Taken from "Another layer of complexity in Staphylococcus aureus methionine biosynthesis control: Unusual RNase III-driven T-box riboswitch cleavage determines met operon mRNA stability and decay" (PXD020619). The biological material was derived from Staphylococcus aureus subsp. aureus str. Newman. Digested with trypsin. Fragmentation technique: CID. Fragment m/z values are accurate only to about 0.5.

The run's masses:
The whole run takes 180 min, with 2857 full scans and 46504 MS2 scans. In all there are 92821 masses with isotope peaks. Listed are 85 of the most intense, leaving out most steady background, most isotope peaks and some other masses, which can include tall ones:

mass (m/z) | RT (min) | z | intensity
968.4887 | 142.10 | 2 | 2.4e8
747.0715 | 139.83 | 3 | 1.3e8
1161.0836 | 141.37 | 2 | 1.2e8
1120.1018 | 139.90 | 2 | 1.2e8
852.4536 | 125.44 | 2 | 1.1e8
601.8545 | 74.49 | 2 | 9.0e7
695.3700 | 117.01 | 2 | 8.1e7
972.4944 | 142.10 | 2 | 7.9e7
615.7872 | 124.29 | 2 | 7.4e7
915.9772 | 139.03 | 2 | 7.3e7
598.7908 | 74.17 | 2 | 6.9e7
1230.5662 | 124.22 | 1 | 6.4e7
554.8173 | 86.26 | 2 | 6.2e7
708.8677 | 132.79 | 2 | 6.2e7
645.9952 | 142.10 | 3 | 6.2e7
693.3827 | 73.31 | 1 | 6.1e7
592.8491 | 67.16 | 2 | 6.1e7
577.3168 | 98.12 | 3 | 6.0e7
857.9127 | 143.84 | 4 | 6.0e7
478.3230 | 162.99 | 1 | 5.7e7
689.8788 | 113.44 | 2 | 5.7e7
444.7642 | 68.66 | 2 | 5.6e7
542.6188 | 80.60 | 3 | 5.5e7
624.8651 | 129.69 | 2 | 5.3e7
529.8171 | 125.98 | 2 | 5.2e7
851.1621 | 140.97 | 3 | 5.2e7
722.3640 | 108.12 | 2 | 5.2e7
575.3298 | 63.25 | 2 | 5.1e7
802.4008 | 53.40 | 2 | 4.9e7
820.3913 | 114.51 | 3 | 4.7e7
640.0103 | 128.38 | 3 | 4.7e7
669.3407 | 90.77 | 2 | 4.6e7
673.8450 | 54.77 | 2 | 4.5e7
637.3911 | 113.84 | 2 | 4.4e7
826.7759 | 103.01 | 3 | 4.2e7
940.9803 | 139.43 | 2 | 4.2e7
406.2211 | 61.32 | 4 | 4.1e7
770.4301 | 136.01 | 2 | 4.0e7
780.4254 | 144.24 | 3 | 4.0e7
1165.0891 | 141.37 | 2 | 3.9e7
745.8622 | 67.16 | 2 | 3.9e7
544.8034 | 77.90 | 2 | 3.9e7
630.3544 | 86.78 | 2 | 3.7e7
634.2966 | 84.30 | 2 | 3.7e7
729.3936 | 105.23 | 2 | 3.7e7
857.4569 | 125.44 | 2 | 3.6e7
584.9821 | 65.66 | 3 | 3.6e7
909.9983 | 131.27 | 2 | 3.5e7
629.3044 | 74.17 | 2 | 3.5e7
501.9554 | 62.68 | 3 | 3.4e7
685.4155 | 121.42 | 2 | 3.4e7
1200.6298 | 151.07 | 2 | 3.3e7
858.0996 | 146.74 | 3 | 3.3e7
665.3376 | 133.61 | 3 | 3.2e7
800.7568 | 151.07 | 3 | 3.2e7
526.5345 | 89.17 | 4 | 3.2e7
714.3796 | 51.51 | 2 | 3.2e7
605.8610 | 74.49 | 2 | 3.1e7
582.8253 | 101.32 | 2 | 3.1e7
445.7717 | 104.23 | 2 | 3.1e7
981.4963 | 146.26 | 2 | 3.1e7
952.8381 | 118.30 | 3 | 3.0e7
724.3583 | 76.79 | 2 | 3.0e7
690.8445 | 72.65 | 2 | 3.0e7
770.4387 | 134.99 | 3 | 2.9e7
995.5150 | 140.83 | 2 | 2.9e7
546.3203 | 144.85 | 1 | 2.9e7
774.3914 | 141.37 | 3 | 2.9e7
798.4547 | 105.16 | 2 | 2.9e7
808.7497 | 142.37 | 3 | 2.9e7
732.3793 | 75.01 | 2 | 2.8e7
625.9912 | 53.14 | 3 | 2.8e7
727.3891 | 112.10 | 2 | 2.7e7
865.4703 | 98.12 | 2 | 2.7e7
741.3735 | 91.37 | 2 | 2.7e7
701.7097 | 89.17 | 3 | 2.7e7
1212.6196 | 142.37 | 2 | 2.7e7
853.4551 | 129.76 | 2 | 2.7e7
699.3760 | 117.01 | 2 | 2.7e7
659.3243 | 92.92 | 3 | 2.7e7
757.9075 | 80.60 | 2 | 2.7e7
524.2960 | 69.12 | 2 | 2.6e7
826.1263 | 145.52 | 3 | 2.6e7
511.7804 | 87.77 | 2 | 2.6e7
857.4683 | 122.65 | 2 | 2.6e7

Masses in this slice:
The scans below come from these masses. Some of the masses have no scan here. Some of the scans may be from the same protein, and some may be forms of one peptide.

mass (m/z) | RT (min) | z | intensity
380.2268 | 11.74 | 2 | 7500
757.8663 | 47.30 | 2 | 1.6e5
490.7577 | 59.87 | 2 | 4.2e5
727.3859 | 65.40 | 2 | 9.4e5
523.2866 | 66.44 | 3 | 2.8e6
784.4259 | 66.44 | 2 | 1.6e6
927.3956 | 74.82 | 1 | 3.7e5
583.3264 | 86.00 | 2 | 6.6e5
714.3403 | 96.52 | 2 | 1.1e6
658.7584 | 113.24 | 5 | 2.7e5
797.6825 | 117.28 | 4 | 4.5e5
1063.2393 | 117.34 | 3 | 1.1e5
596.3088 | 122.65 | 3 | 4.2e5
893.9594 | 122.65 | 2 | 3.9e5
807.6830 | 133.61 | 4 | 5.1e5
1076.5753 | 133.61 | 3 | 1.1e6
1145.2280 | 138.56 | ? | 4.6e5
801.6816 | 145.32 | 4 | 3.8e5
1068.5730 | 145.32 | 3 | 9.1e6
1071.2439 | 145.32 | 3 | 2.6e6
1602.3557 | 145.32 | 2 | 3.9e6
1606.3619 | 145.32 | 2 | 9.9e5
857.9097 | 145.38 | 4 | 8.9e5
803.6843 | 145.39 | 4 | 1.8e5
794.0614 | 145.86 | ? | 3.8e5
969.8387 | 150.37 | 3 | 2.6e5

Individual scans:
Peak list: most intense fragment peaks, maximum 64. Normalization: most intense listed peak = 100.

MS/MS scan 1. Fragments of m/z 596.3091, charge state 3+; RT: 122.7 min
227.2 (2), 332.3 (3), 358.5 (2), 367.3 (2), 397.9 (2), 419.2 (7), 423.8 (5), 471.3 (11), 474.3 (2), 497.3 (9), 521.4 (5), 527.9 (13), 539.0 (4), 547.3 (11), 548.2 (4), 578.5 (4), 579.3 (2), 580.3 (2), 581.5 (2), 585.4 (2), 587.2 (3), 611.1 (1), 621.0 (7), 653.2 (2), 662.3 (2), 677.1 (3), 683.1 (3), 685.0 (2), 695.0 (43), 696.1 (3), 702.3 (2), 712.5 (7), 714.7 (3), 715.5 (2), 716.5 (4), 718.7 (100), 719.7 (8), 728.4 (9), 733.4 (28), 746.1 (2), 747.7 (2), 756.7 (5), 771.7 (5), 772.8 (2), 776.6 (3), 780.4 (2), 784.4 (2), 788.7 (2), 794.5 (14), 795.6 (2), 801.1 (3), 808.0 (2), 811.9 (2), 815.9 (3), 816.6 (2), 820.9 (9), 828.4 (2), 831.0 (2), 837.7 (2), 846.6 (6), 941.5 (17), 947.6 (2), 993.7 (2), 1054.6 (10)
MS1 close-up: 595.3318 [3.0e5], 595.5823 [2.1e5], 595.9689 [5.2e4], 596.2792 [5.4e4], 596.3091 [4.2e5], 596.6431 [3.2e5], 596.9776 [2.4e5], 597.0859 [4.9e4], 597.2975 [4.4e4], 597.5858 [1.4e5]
ID: HELLDSVFLWQSGQK
Estimated confidence: very strong
What each peak is: 332.3 y3, 367.3 y6++, 419.2 y4, 423.8 y7++, 471.3 b8++, 497.3 y8++, 527.9 b9++, 547.3 y5, 548.2 y5 M+1, 621.0 b10++, 685.0 b11++, 728.4 b12++, 733.4 y6, 794.5 b7, 795.6 b7 M+1, 820.9 b14++, 846.6 y7, 941.5 b8, 993.7 y8, 1054.6 b9

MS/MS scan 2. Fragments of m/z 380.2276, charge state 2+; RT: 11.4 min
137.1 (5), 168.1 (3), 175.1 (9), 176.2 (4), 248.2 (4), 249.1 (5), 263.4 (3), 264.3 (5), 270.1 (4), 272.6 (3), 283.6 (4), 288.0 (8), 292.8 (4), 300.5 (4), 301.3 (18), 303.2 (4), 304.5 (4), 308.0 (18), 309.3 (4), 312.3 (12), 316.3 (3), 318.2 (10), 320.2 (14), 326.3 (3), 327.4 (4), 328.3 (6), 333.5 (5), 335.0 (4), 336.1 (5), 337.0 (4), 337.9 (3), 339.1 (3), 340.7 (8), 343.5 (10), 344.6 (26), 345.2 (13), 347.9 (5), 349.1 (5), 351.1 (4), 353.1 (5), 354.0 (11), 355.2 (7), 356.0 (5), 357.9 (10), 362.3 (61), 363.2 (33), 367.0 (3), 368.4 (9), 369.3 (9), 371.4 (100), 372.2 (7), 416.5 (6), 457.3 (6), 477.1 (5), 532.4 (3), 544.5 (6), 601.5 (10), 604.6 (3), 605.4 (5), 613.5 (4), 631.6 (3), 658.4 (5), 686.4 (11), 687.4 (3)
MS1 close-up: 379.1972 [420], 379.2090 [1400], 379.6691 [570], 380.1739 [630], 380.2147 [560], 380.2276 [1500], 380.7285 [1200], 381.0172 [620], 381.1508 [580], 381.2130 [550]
ID: not identified

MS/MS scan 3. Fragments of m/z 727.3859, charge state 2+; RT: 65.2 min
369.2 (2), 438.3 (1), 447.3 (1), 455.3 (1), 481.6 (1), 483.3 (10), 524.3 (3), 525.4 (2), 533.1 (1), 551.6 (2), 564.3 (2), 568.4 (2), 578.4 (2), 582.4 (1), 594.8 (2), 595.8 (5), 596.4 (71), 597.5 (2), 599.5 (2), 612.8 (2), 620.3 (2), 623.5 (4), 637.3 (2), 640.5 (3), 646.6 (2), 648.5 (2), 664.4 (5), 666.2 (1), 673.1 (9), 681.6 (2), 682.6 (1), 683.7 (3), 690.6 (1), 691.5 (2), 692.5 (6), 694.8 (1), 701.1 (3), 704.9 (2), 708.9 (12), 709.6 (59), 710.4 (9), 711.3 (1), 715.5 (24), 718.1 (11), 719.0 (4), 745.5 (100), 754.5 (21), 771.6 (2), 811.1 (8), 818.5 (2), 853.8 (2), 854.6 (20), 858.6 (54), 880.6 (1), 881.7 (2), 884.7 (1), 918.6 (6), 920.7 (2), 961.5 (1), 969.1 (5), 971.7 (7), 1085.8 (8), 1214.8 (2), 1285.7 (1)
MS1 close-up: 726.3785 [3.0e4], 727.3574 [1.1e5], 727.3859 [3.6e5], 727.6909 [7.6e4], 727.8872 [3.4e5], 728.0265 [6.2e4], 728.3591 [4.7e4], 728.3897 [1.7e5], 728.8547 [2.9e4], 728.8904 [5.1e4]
ID: [Delta:H(2)C(2)]-AAAENIIPNSTGAAK
Estimated confidence: strong
What each peak is: 369.2 b4, 483.3 b5, 596.4 b6, 597.5 b6 M+1, 648.5 y7, 681.6 a7, 691.5 b7-H2O, 692.5 b7-NH3, 709.6 b7, 710.4 b7 M+1, 745.5 y8, 858.6 y9, 920.7 b9, 971.7 y10, 1085.8 y11

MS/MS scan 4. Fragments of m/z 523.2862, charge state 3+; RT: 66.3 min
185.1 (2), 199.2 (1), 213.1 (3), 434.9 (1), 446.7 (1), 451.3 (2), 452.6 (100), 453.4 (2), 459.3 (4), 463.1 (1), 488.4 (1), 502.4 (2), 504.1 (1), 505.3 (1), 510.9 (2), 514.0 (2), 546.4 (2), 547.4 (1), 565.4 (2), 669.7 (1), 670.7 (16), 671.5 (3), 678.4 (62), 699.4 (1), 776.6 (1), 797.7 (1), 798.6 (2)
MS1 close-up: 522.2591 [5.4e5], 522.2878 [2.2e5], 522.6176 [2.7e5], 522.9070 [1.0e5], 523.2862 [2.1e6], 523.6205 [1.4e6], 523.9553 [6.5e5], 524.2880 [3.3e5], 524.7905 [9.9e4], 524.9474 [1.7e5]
ID: VIPEIDGKLDGGAQR
Estimated confidence: strong
What each peak is: 185.1 a2, 213.1 b2, 452.6 y13+++, 565.4 y11++, 678.4 y13++

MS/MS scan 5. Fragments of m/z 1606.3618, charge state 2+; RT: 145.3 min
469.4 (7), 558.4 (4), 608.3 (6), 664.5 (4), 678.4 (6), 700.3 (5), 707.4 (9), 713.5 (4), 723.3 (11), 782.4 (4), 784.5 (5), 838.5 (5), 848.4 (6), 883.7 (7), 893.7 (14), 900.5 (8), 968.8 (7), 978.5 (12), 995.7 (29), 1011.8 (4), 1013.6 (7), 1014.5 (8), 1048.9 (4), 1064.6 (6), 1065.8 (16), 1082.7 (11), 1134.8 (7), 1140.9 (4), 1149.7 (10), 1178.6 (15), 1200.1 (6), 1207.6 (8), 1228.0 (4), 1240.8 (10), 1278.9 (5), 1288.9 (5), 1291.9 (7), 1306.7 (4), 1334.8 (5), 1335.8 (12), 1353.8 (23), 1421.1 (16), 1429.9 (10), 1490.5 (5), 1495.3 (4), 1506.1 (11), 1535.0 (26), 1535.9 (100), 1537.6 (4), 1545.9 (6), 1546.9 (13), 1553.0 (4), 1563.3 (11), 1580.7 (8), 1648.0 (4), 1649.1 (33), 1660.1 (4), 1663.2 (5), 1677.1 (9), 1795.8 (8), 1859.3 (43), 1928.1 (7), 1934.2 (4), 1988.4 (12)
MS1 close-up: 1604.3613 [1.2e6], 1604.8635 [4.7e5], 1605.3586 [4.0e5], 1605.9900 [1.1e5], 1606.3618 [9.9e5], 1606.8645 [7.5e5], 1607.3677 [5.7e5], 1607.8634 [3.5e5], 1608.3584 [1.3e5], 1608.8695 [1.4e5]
ID: ITQGTEGLNVPNEPIIPFIIGDGIGPDIWK[Label:13C(6)15N(2)]
Estimated confidence: strong
What each peak is: 723.3 y6, 782.4 b8-H2O, 893.7 y8, 995.7 b10-H2O, 1013.6 b10, 1065.8 y10, 1082.7 a11, 1149.7 y21++, 1178.6 y11, 1207.6 b12-NH3, 1291.9 y12, 1335.8 b13-H2O, 1353.8 b13, 1535.9 y14, 1545.9 b15-H2O, 1546.9 b15-NH3, 1649.1 y15, 1660.1 b16-NH3, 1677.1 b16, 1859.3 y17, 1988.4 y18

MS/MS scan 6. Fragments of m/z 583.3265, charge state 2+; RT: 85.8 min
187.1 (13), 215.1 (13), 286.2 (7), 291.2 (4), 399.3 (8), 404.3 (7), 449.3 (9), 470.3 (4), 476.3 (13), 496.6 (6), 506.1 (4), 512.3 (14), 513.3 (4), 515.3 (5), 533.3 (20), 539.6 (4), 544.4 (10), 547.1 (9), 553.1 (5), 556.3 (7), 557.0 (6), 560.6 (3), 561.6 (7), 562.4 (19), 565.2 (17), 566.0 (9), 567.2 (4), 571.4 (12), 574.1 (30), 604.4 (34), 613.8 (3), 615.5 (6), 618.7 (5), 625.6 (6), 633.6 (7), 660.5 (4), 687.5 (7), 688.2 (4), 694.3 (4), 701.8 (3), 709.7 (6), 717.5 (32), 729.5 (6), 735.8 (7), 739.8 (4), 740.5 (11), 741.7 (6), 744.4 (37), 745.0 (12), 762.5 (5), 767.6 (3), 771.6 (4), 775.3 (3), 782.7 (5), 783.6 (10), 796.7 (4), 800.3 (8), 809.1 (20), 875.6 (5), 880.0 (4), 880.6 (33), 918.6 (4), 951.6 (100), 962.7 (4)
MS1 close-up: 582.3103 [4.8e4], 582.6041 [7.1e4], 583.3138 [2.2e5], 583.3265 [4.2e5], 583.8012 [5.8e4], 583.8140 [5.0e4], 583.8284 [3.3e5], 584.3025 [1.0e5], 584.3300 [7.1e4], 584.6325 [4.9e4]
ID: none found

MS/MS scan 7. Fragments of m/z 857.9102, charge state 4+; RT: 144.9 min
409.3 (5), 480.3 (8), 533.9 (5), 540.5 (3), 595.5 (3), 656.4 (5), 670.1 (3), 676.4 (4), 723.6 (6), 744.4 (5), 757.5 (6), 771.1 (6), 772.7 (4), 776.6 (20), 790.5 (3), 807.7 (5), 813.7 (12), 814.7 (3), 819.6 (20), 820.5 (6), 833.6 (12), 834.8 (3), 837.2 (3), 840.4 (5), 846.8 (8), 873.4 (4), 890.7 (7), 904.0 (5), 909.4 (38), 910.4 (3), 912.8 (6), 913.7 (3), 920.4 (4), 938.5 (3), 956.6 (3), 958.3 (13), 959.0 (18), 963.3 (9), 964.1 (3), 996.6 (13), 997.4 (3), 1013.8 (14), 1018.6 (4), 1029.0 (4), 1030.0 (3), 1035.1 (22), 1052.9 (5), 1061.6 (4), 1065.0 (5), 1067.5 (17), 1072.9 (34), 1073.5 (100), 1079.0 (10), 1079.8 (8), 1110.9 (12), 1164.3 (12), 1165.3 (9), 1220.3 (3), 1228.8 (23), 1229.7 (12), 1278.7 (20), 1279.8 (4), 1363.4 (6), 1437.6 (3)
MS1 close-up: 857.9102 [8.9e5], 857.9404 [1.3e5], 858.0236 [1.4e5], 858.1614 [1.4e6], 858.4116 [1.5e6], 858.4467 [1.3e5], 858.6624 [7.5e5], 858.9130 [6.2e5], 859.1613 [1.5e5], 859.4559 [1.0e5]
ID: VLNDDFGLVEGLMTTIHAYTGDQNTQDAPHR
Estimated confidence: very strong
What each peak is: 409.3 y3, 480.3 y4, 533.9 y9++, 595.5 y5, 776.6 y21+++, 819.6 y22+++, 909.4 y25+++, 938.5 y8, 958.3 y26+++, 963.3 y17++, 996.6 y27+++, 1013.8 y18++, 1035.1 y28+++, 1072.9 y29+++, 1079.0 y19++, 1110.9 y30+++, 1164.3 y21++, 1228.8 y22++, 1363.4 y25++

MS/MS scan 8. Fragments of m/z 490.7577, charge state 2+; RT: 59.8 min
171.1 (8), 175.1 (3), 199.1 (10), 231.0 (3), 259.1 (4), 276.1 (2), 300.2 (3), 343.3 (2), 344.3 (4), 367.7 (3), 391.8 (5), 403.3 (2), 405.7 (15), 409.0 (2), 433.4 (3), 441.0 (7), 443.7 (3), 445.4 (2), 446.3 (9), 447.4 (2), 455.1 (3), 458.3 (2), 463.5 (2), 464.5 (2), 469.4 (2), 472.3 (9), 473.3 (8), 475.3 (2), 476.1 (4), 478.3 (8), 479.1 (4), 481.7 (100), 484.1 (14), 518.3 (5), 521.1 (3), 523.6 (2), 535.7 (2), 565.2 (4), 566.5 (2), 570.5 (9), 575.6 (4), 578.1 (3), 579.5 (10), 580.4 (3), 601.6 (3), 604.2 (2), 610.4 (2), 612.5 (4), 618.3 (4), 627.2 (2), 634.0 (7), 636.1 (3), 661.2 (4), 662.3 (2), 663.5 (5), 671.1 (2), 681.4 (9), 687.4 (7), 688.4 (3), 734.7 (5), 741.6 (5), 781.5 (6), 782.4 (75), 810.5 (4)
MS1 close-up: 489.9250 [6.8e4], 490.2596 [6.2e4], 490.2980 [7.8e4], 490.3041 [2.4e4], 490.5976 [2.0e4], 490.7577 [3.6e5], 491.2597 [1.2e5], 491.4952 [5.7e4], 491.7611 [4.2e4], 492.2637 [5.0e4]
ID: VVTYDFAR[Label:13C(6)15N(4)]
Estimated confidence: very strong
What each peak is: 171.1 a2, 199.1 b2, 300.2 b3, 403.3 y3, 481.7 prec-H2O++, 518.3 y4, 681.4 y5, 782.4 y6

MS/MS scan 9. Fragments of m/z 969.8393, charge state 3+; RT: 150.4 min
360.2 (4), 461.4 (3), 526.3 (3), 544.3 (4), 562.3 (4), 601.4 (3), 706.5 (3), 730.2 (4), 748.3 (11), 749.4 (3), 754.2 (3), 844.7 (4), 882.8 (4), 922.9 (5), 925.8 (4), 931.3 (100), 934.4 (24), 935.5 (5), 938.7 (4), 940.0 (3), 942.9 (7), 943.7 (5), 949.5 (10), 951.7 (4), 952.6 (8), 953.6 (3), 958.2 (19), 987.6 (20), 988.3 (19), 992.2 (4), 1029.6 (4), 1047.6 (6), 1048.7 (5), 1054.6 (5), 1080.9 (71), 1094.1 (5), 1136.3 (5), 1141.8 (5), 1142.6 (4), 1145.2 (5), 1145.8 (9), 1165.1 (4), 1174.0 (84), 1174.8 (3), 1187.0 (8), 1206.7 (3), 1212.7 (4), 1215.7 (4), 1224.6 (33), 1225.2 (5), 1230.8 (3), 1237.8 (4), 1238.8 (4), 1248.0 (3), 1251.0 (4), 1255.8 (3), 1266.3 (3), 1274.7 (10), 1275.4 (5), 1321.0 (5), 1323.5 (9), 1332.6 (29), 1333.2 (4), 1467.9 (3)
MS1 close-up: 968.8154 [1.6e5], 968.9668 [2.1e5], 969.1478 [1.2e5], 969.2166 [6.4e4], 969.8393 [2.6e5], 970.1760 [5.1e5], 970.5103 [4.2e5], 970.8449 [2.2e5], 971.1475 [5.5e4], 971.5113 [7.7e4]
ID: [Delta:H(2)C(2)]-AFDTTGEWLPQETLDTIKEYLIAVK
Estimated confidence: weak
What each peak is: 360.2 b3, 461.4 b4, 526.3 y5-NH3, 544.3 b5-H2O, 562.3 b5, 706.5 y6, 748.3 b7, 749.4 b7 M+1, 754.2 y13++, 931.3 y16++, 934.4 b8, 935.5 b8 M+1, 987.6 y17++, 1047.6 b9, 1048.7 b9 M+1, 1080.9 y18++, 1145.2 y19++, 1174.0 y20++ or b20-H2O++, 1224.6 y21++, 1274.7 y22++ or y11-H2O, 1332.6 y23++

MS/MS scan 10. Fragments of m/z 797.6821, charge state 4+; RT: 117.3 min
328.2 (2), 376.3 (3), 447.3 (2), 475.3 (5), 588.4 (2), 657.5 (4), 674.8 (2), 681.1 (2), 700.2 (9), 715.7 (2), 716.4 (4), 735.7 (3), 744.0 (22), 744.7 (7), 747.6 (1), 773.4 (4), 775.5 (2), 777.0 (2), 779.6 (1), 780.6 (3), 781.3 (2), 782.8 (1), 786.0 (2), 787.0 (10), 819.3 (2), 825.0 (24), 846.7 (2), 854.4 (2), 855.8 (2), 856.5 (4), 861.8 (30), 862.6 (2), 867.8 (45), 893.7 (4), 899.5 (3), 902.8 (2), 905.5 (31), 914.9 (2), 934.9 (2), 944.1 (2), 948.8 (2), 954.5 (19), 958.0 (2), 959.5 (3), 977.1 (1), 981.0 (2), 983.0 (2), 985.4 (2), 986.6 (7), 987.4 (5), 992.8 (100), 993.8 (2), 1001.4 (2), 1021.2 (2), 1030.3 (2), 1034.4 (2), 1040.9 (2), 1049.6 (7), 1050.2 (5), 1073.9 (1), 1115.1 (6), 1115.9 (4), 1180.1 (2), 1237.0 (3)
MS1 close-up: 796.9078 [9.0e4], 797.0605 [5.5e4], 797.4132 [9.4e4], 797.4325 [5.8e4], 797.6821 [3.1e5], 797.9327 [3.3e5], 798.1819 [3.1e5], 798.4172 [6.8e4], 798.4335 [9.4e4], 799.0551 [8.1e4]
ID: VIDFLQNEMGATNIR[Label:13C(6)15N(4)]FPETSGIGIK[Label:13C(6)15N(2)]PVSK[Label:13C(6)15N(2)]
Estimated confidence: very strong
What each peak is: 328.2 b3, 447.3 a4, 475.3 b4, 588.4 b5, 700.2 y20+++, 716.4 b6, 744.0 y21+++, 787.0 y22+++, 825.0 y23+++, 867.8 y24+++, 905.5 y25+++, 954.5 y26+++, 959.5 b8, 992.8 y27+++, 1049.6 y20++, 1115.1 y21++, 1237.0 y23++

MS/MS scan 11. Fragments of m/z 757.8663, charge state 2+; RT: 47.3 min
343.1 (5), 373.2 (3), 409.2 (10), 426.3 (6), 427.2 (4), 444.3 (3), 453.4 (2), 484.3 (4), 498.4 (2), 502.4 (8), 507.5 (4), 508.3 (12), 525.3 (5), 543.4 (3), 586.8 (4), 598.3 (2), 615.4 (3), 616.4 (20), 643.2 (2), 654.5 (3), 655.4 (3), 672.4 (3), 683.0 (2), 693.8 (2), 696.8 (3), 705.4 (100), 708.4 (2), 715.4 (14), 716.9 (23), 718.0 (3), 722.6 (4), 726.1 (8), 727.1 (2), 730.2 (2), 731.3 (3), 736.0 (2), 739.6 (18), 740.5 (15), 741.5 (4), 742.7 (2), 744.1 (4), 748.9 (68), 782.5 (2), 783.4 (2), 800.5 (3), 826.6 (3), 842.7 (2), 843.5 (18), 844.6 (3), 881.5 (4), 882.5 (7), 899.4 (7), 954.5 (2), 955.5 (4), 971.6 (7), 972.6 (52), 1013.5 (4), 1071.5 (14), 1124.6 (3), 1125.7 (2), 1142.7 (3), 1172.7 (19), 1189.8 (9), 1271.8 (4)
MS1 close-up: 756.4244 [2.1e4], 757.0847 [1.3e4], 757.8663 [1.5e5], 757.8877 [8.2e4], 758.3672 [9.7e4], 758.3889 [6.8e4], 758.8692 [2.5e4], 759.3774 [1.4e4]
ID: QDVTVEQVNEAM[Oxidation]K[Label:13C(6)15N(2)]
Estimated confidence: very strong
What each peak is: 373.2 y3, 426.3 b4-H2O, 444.3 b4, 484.3 y4-H2O, 502.4 y4, 525.3 b5-H2O, 543.4 b5, 598.3 y5-H2O, 616.4 y5, 654.5 b6-H2O, 672.4 b6, 715.4 y6, 748.9 prec-H2O++, 782.5 b7-H2O, 800.5 b7, 843.5 y7, 844.6 y7 M+1, 881.5 b8-H2O, 882.5 b8-NH3, 899.4 b8, 954.5 y8-H2O, 955.5 y8-NH3, 972.6 y8, 1071.5 y9, 1124.6 b10-H2O, 1142.7 b10, 1172.7 y10, 1271.8 y11

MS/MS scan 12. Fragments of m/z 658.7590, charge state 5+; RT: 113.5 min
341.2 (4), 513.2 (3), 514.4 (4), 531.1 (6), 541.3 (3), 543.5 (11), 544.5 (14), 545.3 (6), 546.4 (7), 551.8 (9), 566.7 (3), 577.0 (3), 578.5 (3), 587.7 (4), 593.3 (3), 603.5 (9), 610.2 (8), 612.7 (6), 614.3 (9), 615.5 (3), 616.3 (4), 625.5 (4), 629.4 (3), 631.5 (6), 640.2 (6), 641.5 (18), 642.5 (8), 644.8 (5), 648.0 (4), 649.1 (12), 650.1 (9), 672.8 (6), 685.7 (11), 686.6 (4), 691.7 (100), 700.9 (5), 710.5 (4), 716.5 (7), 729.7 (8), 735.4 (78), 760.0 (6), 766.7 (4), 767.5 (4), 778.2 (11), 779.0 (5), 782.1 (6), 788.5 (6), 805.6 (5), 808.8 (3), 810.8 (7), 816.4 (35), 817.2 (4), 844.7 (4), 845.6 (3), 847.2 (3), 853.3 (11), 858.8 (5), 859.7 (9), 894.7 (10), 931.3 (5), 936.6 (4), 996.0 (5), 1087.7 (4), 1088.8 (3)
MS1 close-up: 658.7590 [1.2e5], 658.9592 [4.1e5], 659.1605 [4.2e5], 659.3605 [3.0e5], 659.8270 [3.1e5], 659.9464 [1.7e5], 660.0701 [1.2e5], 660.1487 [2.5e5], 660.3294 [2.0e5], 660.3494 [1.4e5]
ID: KVIDFLQNEMGATNIRFPETSGIGIKPVSK
Estimated confidence: strong
What each peak is: 341.2 b3, 544.5 b9++, 603.5 b5, 610.2 b10++, 649.1 y18+++, 691.7 y20+++, 716.5 b6, 735.4 y21+++ or b19+++, 778.2 y22+++, 816.4 y23+++, 1087.7 b9, 1088.8 b9 M+1

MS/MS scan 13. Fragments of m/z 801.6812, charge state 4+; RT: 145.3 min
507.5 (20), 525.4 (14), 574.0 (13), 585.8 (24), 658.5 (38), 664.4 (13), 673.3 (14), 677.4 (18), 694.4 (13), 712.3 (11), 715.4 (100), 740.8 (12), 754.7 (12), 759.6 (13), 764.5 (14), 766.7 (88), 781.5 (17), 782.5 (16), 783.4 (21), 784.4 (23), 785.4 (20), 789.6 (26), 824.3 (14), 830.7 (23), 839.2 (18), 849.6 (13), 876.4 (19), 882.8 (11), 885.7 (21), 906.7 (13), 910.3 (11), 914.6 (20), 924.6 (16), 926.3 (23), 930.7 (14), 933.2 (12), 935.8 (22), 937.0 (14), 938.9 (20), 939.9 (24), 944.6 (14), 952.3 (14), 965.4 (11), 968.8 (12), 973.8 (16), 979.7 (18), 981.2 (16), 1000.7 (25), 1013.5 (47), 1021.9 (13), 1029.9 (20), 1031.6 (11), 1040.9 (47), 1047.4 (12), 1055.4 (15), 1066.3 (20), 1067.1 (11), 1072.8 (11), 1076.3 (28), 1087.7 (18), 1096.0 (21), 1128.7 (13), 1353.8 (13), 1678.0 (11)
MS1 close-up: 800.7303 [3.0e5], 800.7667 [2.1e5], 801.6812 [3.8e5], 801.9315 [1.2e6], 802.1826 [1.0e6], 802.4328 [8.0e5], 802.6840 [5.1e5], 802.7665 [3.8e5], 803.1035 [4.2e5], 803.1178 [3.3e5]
Compared with scan 5, the neutral mass is about 8.01 Da lighter. Shared peaks include scan 5's b10 and b13. Moved by the same mass: that scan's y6 to 715.4, y8 to 885.7.
ID: ITQGTEGLNVPNEPIIPFIIGDGIGPDIWK
Estimated confidence: strong
What each peak is: 658.5 y5, 715.4 y6, 764.5 y14++, 839.2 b16++, 885.7 y8, 914.6 b9, 926.3 y17++, 952.3 b18-H2O++, 1000.7 y9, 1013.5 b10, 1353.8 b13

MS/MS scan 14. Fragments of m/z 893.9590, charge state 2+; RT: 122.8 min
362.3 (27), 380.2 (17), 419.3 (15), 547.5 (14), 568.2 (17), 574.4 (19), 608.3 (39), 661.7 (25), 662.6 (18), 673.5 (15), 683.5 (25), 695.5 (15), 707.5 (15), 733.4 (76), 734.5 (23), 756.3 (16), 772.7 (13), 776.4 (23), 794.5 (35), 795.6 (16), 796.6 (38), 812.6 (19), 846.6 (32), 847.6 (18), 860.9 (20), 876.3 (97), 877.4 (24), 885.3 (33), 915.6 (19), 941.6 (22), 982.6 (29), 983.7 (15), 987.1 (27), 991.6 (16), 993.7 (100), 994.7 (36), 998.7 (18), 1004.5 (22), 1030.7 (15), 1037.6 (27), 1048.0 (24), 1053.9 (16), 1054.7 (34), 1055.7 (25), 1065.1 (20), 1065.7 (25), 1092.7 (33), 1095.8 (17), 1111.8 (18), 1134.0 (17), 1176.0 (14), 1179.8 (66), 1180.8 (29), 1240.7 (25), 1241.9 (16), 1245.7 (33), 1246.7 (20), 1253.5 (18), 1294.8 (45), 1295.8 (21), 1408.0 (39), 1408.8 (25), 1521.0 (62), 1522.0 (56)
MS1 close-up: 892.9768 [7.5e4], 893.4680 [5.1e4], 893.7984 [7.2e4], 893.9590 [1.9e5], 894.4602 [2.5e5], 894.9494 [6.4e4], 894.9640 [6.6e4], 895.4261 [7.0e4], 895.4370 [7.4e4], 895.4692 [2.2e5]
Same neutral mass as scan 1, at another charge and at about the same time. The peaks in common include scan 1's b7, b8, b9, y4, y5, y6, y7 and y8.
ID: HELLDSVFLWQSGQK
Estimated confidence: very strong
What each peak is: 362.3 b3-H2O, 380.2 b3, 419.3 y4, 547.5 y5, 608.3 b5, 695.5 b6, 733.4 y6, 734.5 y6 M+1, 794.5 b7, 795.6 b7 M+1, 846.6 y7, 847.6 y7 M+1, 885.3 prec-H2O++, 941.6 b8, 993.7 y8, 994.7 y8 M+1, 1054.7 b9, 1055.7 b9 M+1, 1092.7 y9, 1179.8 y10, 1180.8 y10 M+1, 1240.7 b10, 1241.9 b10 M+1, 1294.8 y11, 1295.8 y11 M+1, 1408.0 y12, 1408.8 y12 M+1, 1521.0 y13, 1522.0 y13 M+1

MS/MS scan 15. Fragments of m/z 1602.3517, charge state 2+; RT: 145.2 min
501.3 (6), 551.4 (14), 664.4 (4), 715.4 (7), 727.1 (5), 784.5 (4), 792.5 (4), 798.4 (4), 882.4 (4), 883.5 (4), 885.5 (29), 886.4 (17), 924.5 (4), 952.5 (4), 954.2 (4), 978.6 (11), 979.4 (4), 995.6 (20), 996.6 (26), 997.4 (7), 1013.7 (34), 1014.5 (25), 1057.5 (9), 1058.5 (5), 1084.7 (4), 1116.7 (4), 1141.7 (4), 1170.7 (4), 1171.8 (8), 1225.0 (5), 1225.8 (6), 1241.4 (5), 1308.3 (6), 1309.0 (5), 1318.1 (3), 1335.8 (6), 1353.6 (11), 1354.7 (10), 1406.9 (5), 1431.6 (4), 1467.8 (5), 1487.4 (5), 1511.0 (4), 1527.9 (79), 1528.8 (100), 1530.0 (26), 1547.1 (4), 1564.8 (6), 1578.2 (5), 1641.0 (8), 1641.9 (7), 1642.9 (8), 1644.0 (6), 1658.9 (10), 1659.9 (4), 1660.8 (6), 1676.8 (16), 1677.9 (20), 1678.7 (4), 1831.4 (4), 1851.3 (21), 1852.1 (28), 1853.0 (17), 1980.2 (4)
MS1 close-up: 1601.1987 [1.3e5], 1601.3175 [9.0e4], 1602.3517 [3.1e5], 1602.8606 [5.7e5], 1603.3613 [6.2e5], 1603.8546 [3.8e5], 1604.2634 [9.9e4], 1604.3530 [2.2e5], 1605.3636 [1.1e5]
The same neutral mass as scan 13, at another charge and at about the same time. Recurring here: that scan's b10, b13, y6 and y8.
ID: ITQGTEGLNVPNEPIIPFIIGDGIGPDIWK
Estimated confidence: strong
What each peak is: 501.3 b5, 715.4 y6, 885.5 y8, 995.6 b10-H2O, 996.6 b10-NH3, 997.4 b10-NH3 M+1, 1013.7 b10, 1014.5 b10 M+1, 1057.5 y10, 1058.5 y10 M+1, 1170.7 y11, 1335.8 b13-H2O, 1353.6 b13, 1354.7 b13 M+1, 1431.6 y27++, 1527.9 y14, 1641.0 y15, 1641.9 y15 M+1, 1658.9 b16-H2O, 1676.8 b16, 1677.9 b16 M+1, 1851.3 y17, 1852.1 y17 M+1, 1980.2 y18

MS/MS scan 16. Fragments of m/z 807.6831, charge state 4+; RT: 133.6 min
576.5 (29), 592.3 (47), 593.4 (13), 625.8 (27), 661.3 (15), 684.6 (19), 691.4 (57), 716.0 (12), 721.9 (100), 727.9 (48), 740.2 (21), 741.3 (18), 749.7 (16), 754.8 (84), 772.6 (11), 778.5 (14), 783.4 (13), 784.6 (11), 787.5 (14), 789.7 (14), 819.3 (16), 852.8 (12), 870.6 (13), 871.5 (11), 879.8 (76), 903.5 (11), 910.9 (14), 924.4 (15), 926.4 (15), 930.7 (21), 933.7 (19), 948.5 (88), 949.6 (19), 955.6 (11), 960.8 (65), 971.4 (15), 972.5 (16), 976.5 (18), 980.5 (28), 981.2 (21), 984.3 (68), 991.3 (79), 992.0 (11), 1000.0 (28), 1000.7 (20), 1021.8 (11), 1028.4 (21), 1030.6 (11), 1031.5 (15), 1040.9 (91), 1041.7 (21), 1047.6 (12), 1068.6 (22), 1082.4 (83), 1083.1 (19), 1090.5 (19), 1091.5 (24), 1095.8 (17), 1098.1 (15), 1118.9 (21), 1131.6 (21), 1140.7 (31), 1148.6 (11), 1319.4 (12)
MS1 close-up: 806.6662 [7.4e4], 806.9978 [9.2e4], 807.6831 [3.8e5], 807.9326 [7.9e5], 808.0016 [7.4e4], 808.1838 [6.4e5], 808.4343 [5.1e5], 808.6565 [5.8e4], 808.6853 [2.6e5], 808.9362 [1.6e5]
ID: VPVATGSLTELTVVLEKQDVTVEQVNEAMK
Estimated confidence: strong
What each peak is: 592.3 y5, 593.4 y5 M+1, 691.4 y6, 819.3 y7, 933.7 b18++, 948.5 y8, 949.6 y8 M+1, 955.6 b10, 980.5 y17++, 991.3 b19++, 1040.9 b20++, 1047.6 y9, 1068.6 b11, 1091.5 b21++, 1140.7 b22++, 1148.6 y10

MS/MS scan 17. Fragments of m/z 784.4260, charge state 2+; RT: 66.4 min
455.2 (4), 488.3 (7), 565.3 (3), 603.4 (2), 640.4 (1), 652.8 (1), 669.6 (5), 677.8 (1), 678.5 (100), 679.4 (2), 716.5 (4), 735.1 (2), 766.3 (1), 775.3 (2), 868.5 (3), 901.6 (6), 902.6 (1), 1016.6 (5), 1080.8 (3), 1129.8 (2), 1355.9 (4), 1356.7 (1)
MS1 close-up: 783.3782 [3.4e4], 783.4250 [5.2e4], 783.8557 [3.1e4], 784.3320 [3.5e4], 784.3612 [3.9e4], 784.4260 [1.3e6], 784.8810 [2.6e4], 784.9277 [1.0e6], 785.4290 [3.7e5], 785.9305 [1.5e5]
ID: VIPEIDGKLDGGAQR
Estimated confidence: very strong
What each peak is: 488.3 y5, 565.3 y11++, 603.4 y6, 669.6 y13-H2O++, 678.5 y13++, 716.5 y7, 735.1 y14++, 901.6 y9, 902.6 y9 M+1, 1016.6 y10, 1080.8 b10, 1355.9 y13, 1356.7 y13 M+1

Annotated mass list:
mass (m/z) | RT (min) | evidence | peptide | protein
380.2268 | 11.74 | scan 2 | not assigned | -
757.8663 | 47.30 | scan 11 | QDVTVEQVNEAM[Oxidation]K[Label:13C(6)15N(2)] | gapA
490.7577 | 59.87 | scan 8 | VVTYDFAR[Label:13C(6)15N(4)] | icd
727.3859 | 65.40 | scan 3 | [Delta:H(2)C(2)]-AAAENIIPNSTGAAK | gapA
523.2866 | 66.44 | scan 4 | VIPEIDGKLDGGAQR | gapA
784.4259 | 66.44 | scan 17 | VIPEIDGKLDGGAQR | gapA
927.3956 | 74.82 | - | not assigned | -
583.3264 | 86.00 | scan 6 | not assigned | -
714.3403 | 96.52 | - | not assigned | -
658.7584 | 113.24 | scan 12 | KVIDFLQNEMGATNIRFPETSGIGIKPVSK | icd
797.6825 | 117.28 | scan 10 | VIDFLQNEMGATNIR[Label:13C(6)15N(4)]FPETSGIGIK[Label:13C(6)15N(2)]PVSK[Label:13C(6)15N(2)] | icd
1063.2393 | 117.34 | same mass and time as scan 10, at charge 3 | VIDFLQNEMGATNIR[Label:13C(6)15N(4)]FPETSGIGIK[Label:13C(6)15N(2)]PVSK[Label:13C(6)15N(2)] | icd
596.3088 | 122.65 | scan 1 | HELLDSVFLWQSGQK | Uncharacterized protein (A0A0H3KF44)
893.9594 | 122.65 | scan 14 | HELLDSVFLWQSGQK | Uncharacterized protein (A0A0H3KF44)
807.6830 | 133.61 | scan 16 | VPVATGSLTELTVVLEKQDVTVEQVNEAMK | gapA
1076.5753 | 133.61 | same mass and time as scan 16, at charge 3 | VPVATGSLTELTVVLEKQDVTVEQVNEAMK | gapA
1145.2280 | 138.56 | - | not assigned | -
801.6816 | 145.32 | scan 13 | ITQGTEGLNVPNEPIIPFIIGDGIGPDIWK | icd
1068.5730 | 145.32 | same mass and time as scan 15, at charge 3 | ITQGTEGLNVPNEPIIPFIIGDGIGPDIWK | icd
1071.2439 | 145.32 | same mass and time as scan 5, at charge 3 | ITQGTEGLNVPNEPIIPFIIGDGIGPDIWK[Label:13C(6)15N(2)] | icd
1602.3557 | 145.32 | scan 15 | ITQGTEGLNVPNEPIIPFIIGDGIGPDIWK | icd
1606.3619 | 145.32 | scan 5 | ITQGTEGLNVPNEPIIPFIIGDGIGPDIWK[Label:13C(6)15N(2)] | icd
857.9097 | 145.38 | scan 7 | VLNDDFGLVEGLMTTIHAYTGDQNTQDAPHR | gapA
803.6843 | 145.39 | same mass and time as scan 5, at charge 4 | ITQGTEGLNVPNEPIIPFIIGDGIGPDIWK[Label:13C(6)15N(2)] | icd
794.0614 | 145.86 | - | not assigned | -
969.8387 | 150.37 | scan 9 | [Delta:H(2)C(2)]-AFDTTGEWLPQETLDTIKEYLIAVK (only a guess) | icd, if the peptide is right

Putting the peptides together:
- Scans 3, 4, 7, 11, 16 and 17: 5 peptides of Glyceraldehyde-3-phosphate dehydrogenase (gapA, P0A038). These scans cover residues 162-192, 201-215 and 220-264 of its 336 residues.
- Scans 5, 8, 10, 12, 13 and 15: 4 peptides of Isocitrate dehydrogenase [NADP] (icd, P65099). These scans cover residues 6-35, 164-193 and 393-400 of its 422 residues. Scan 9 may belong here too.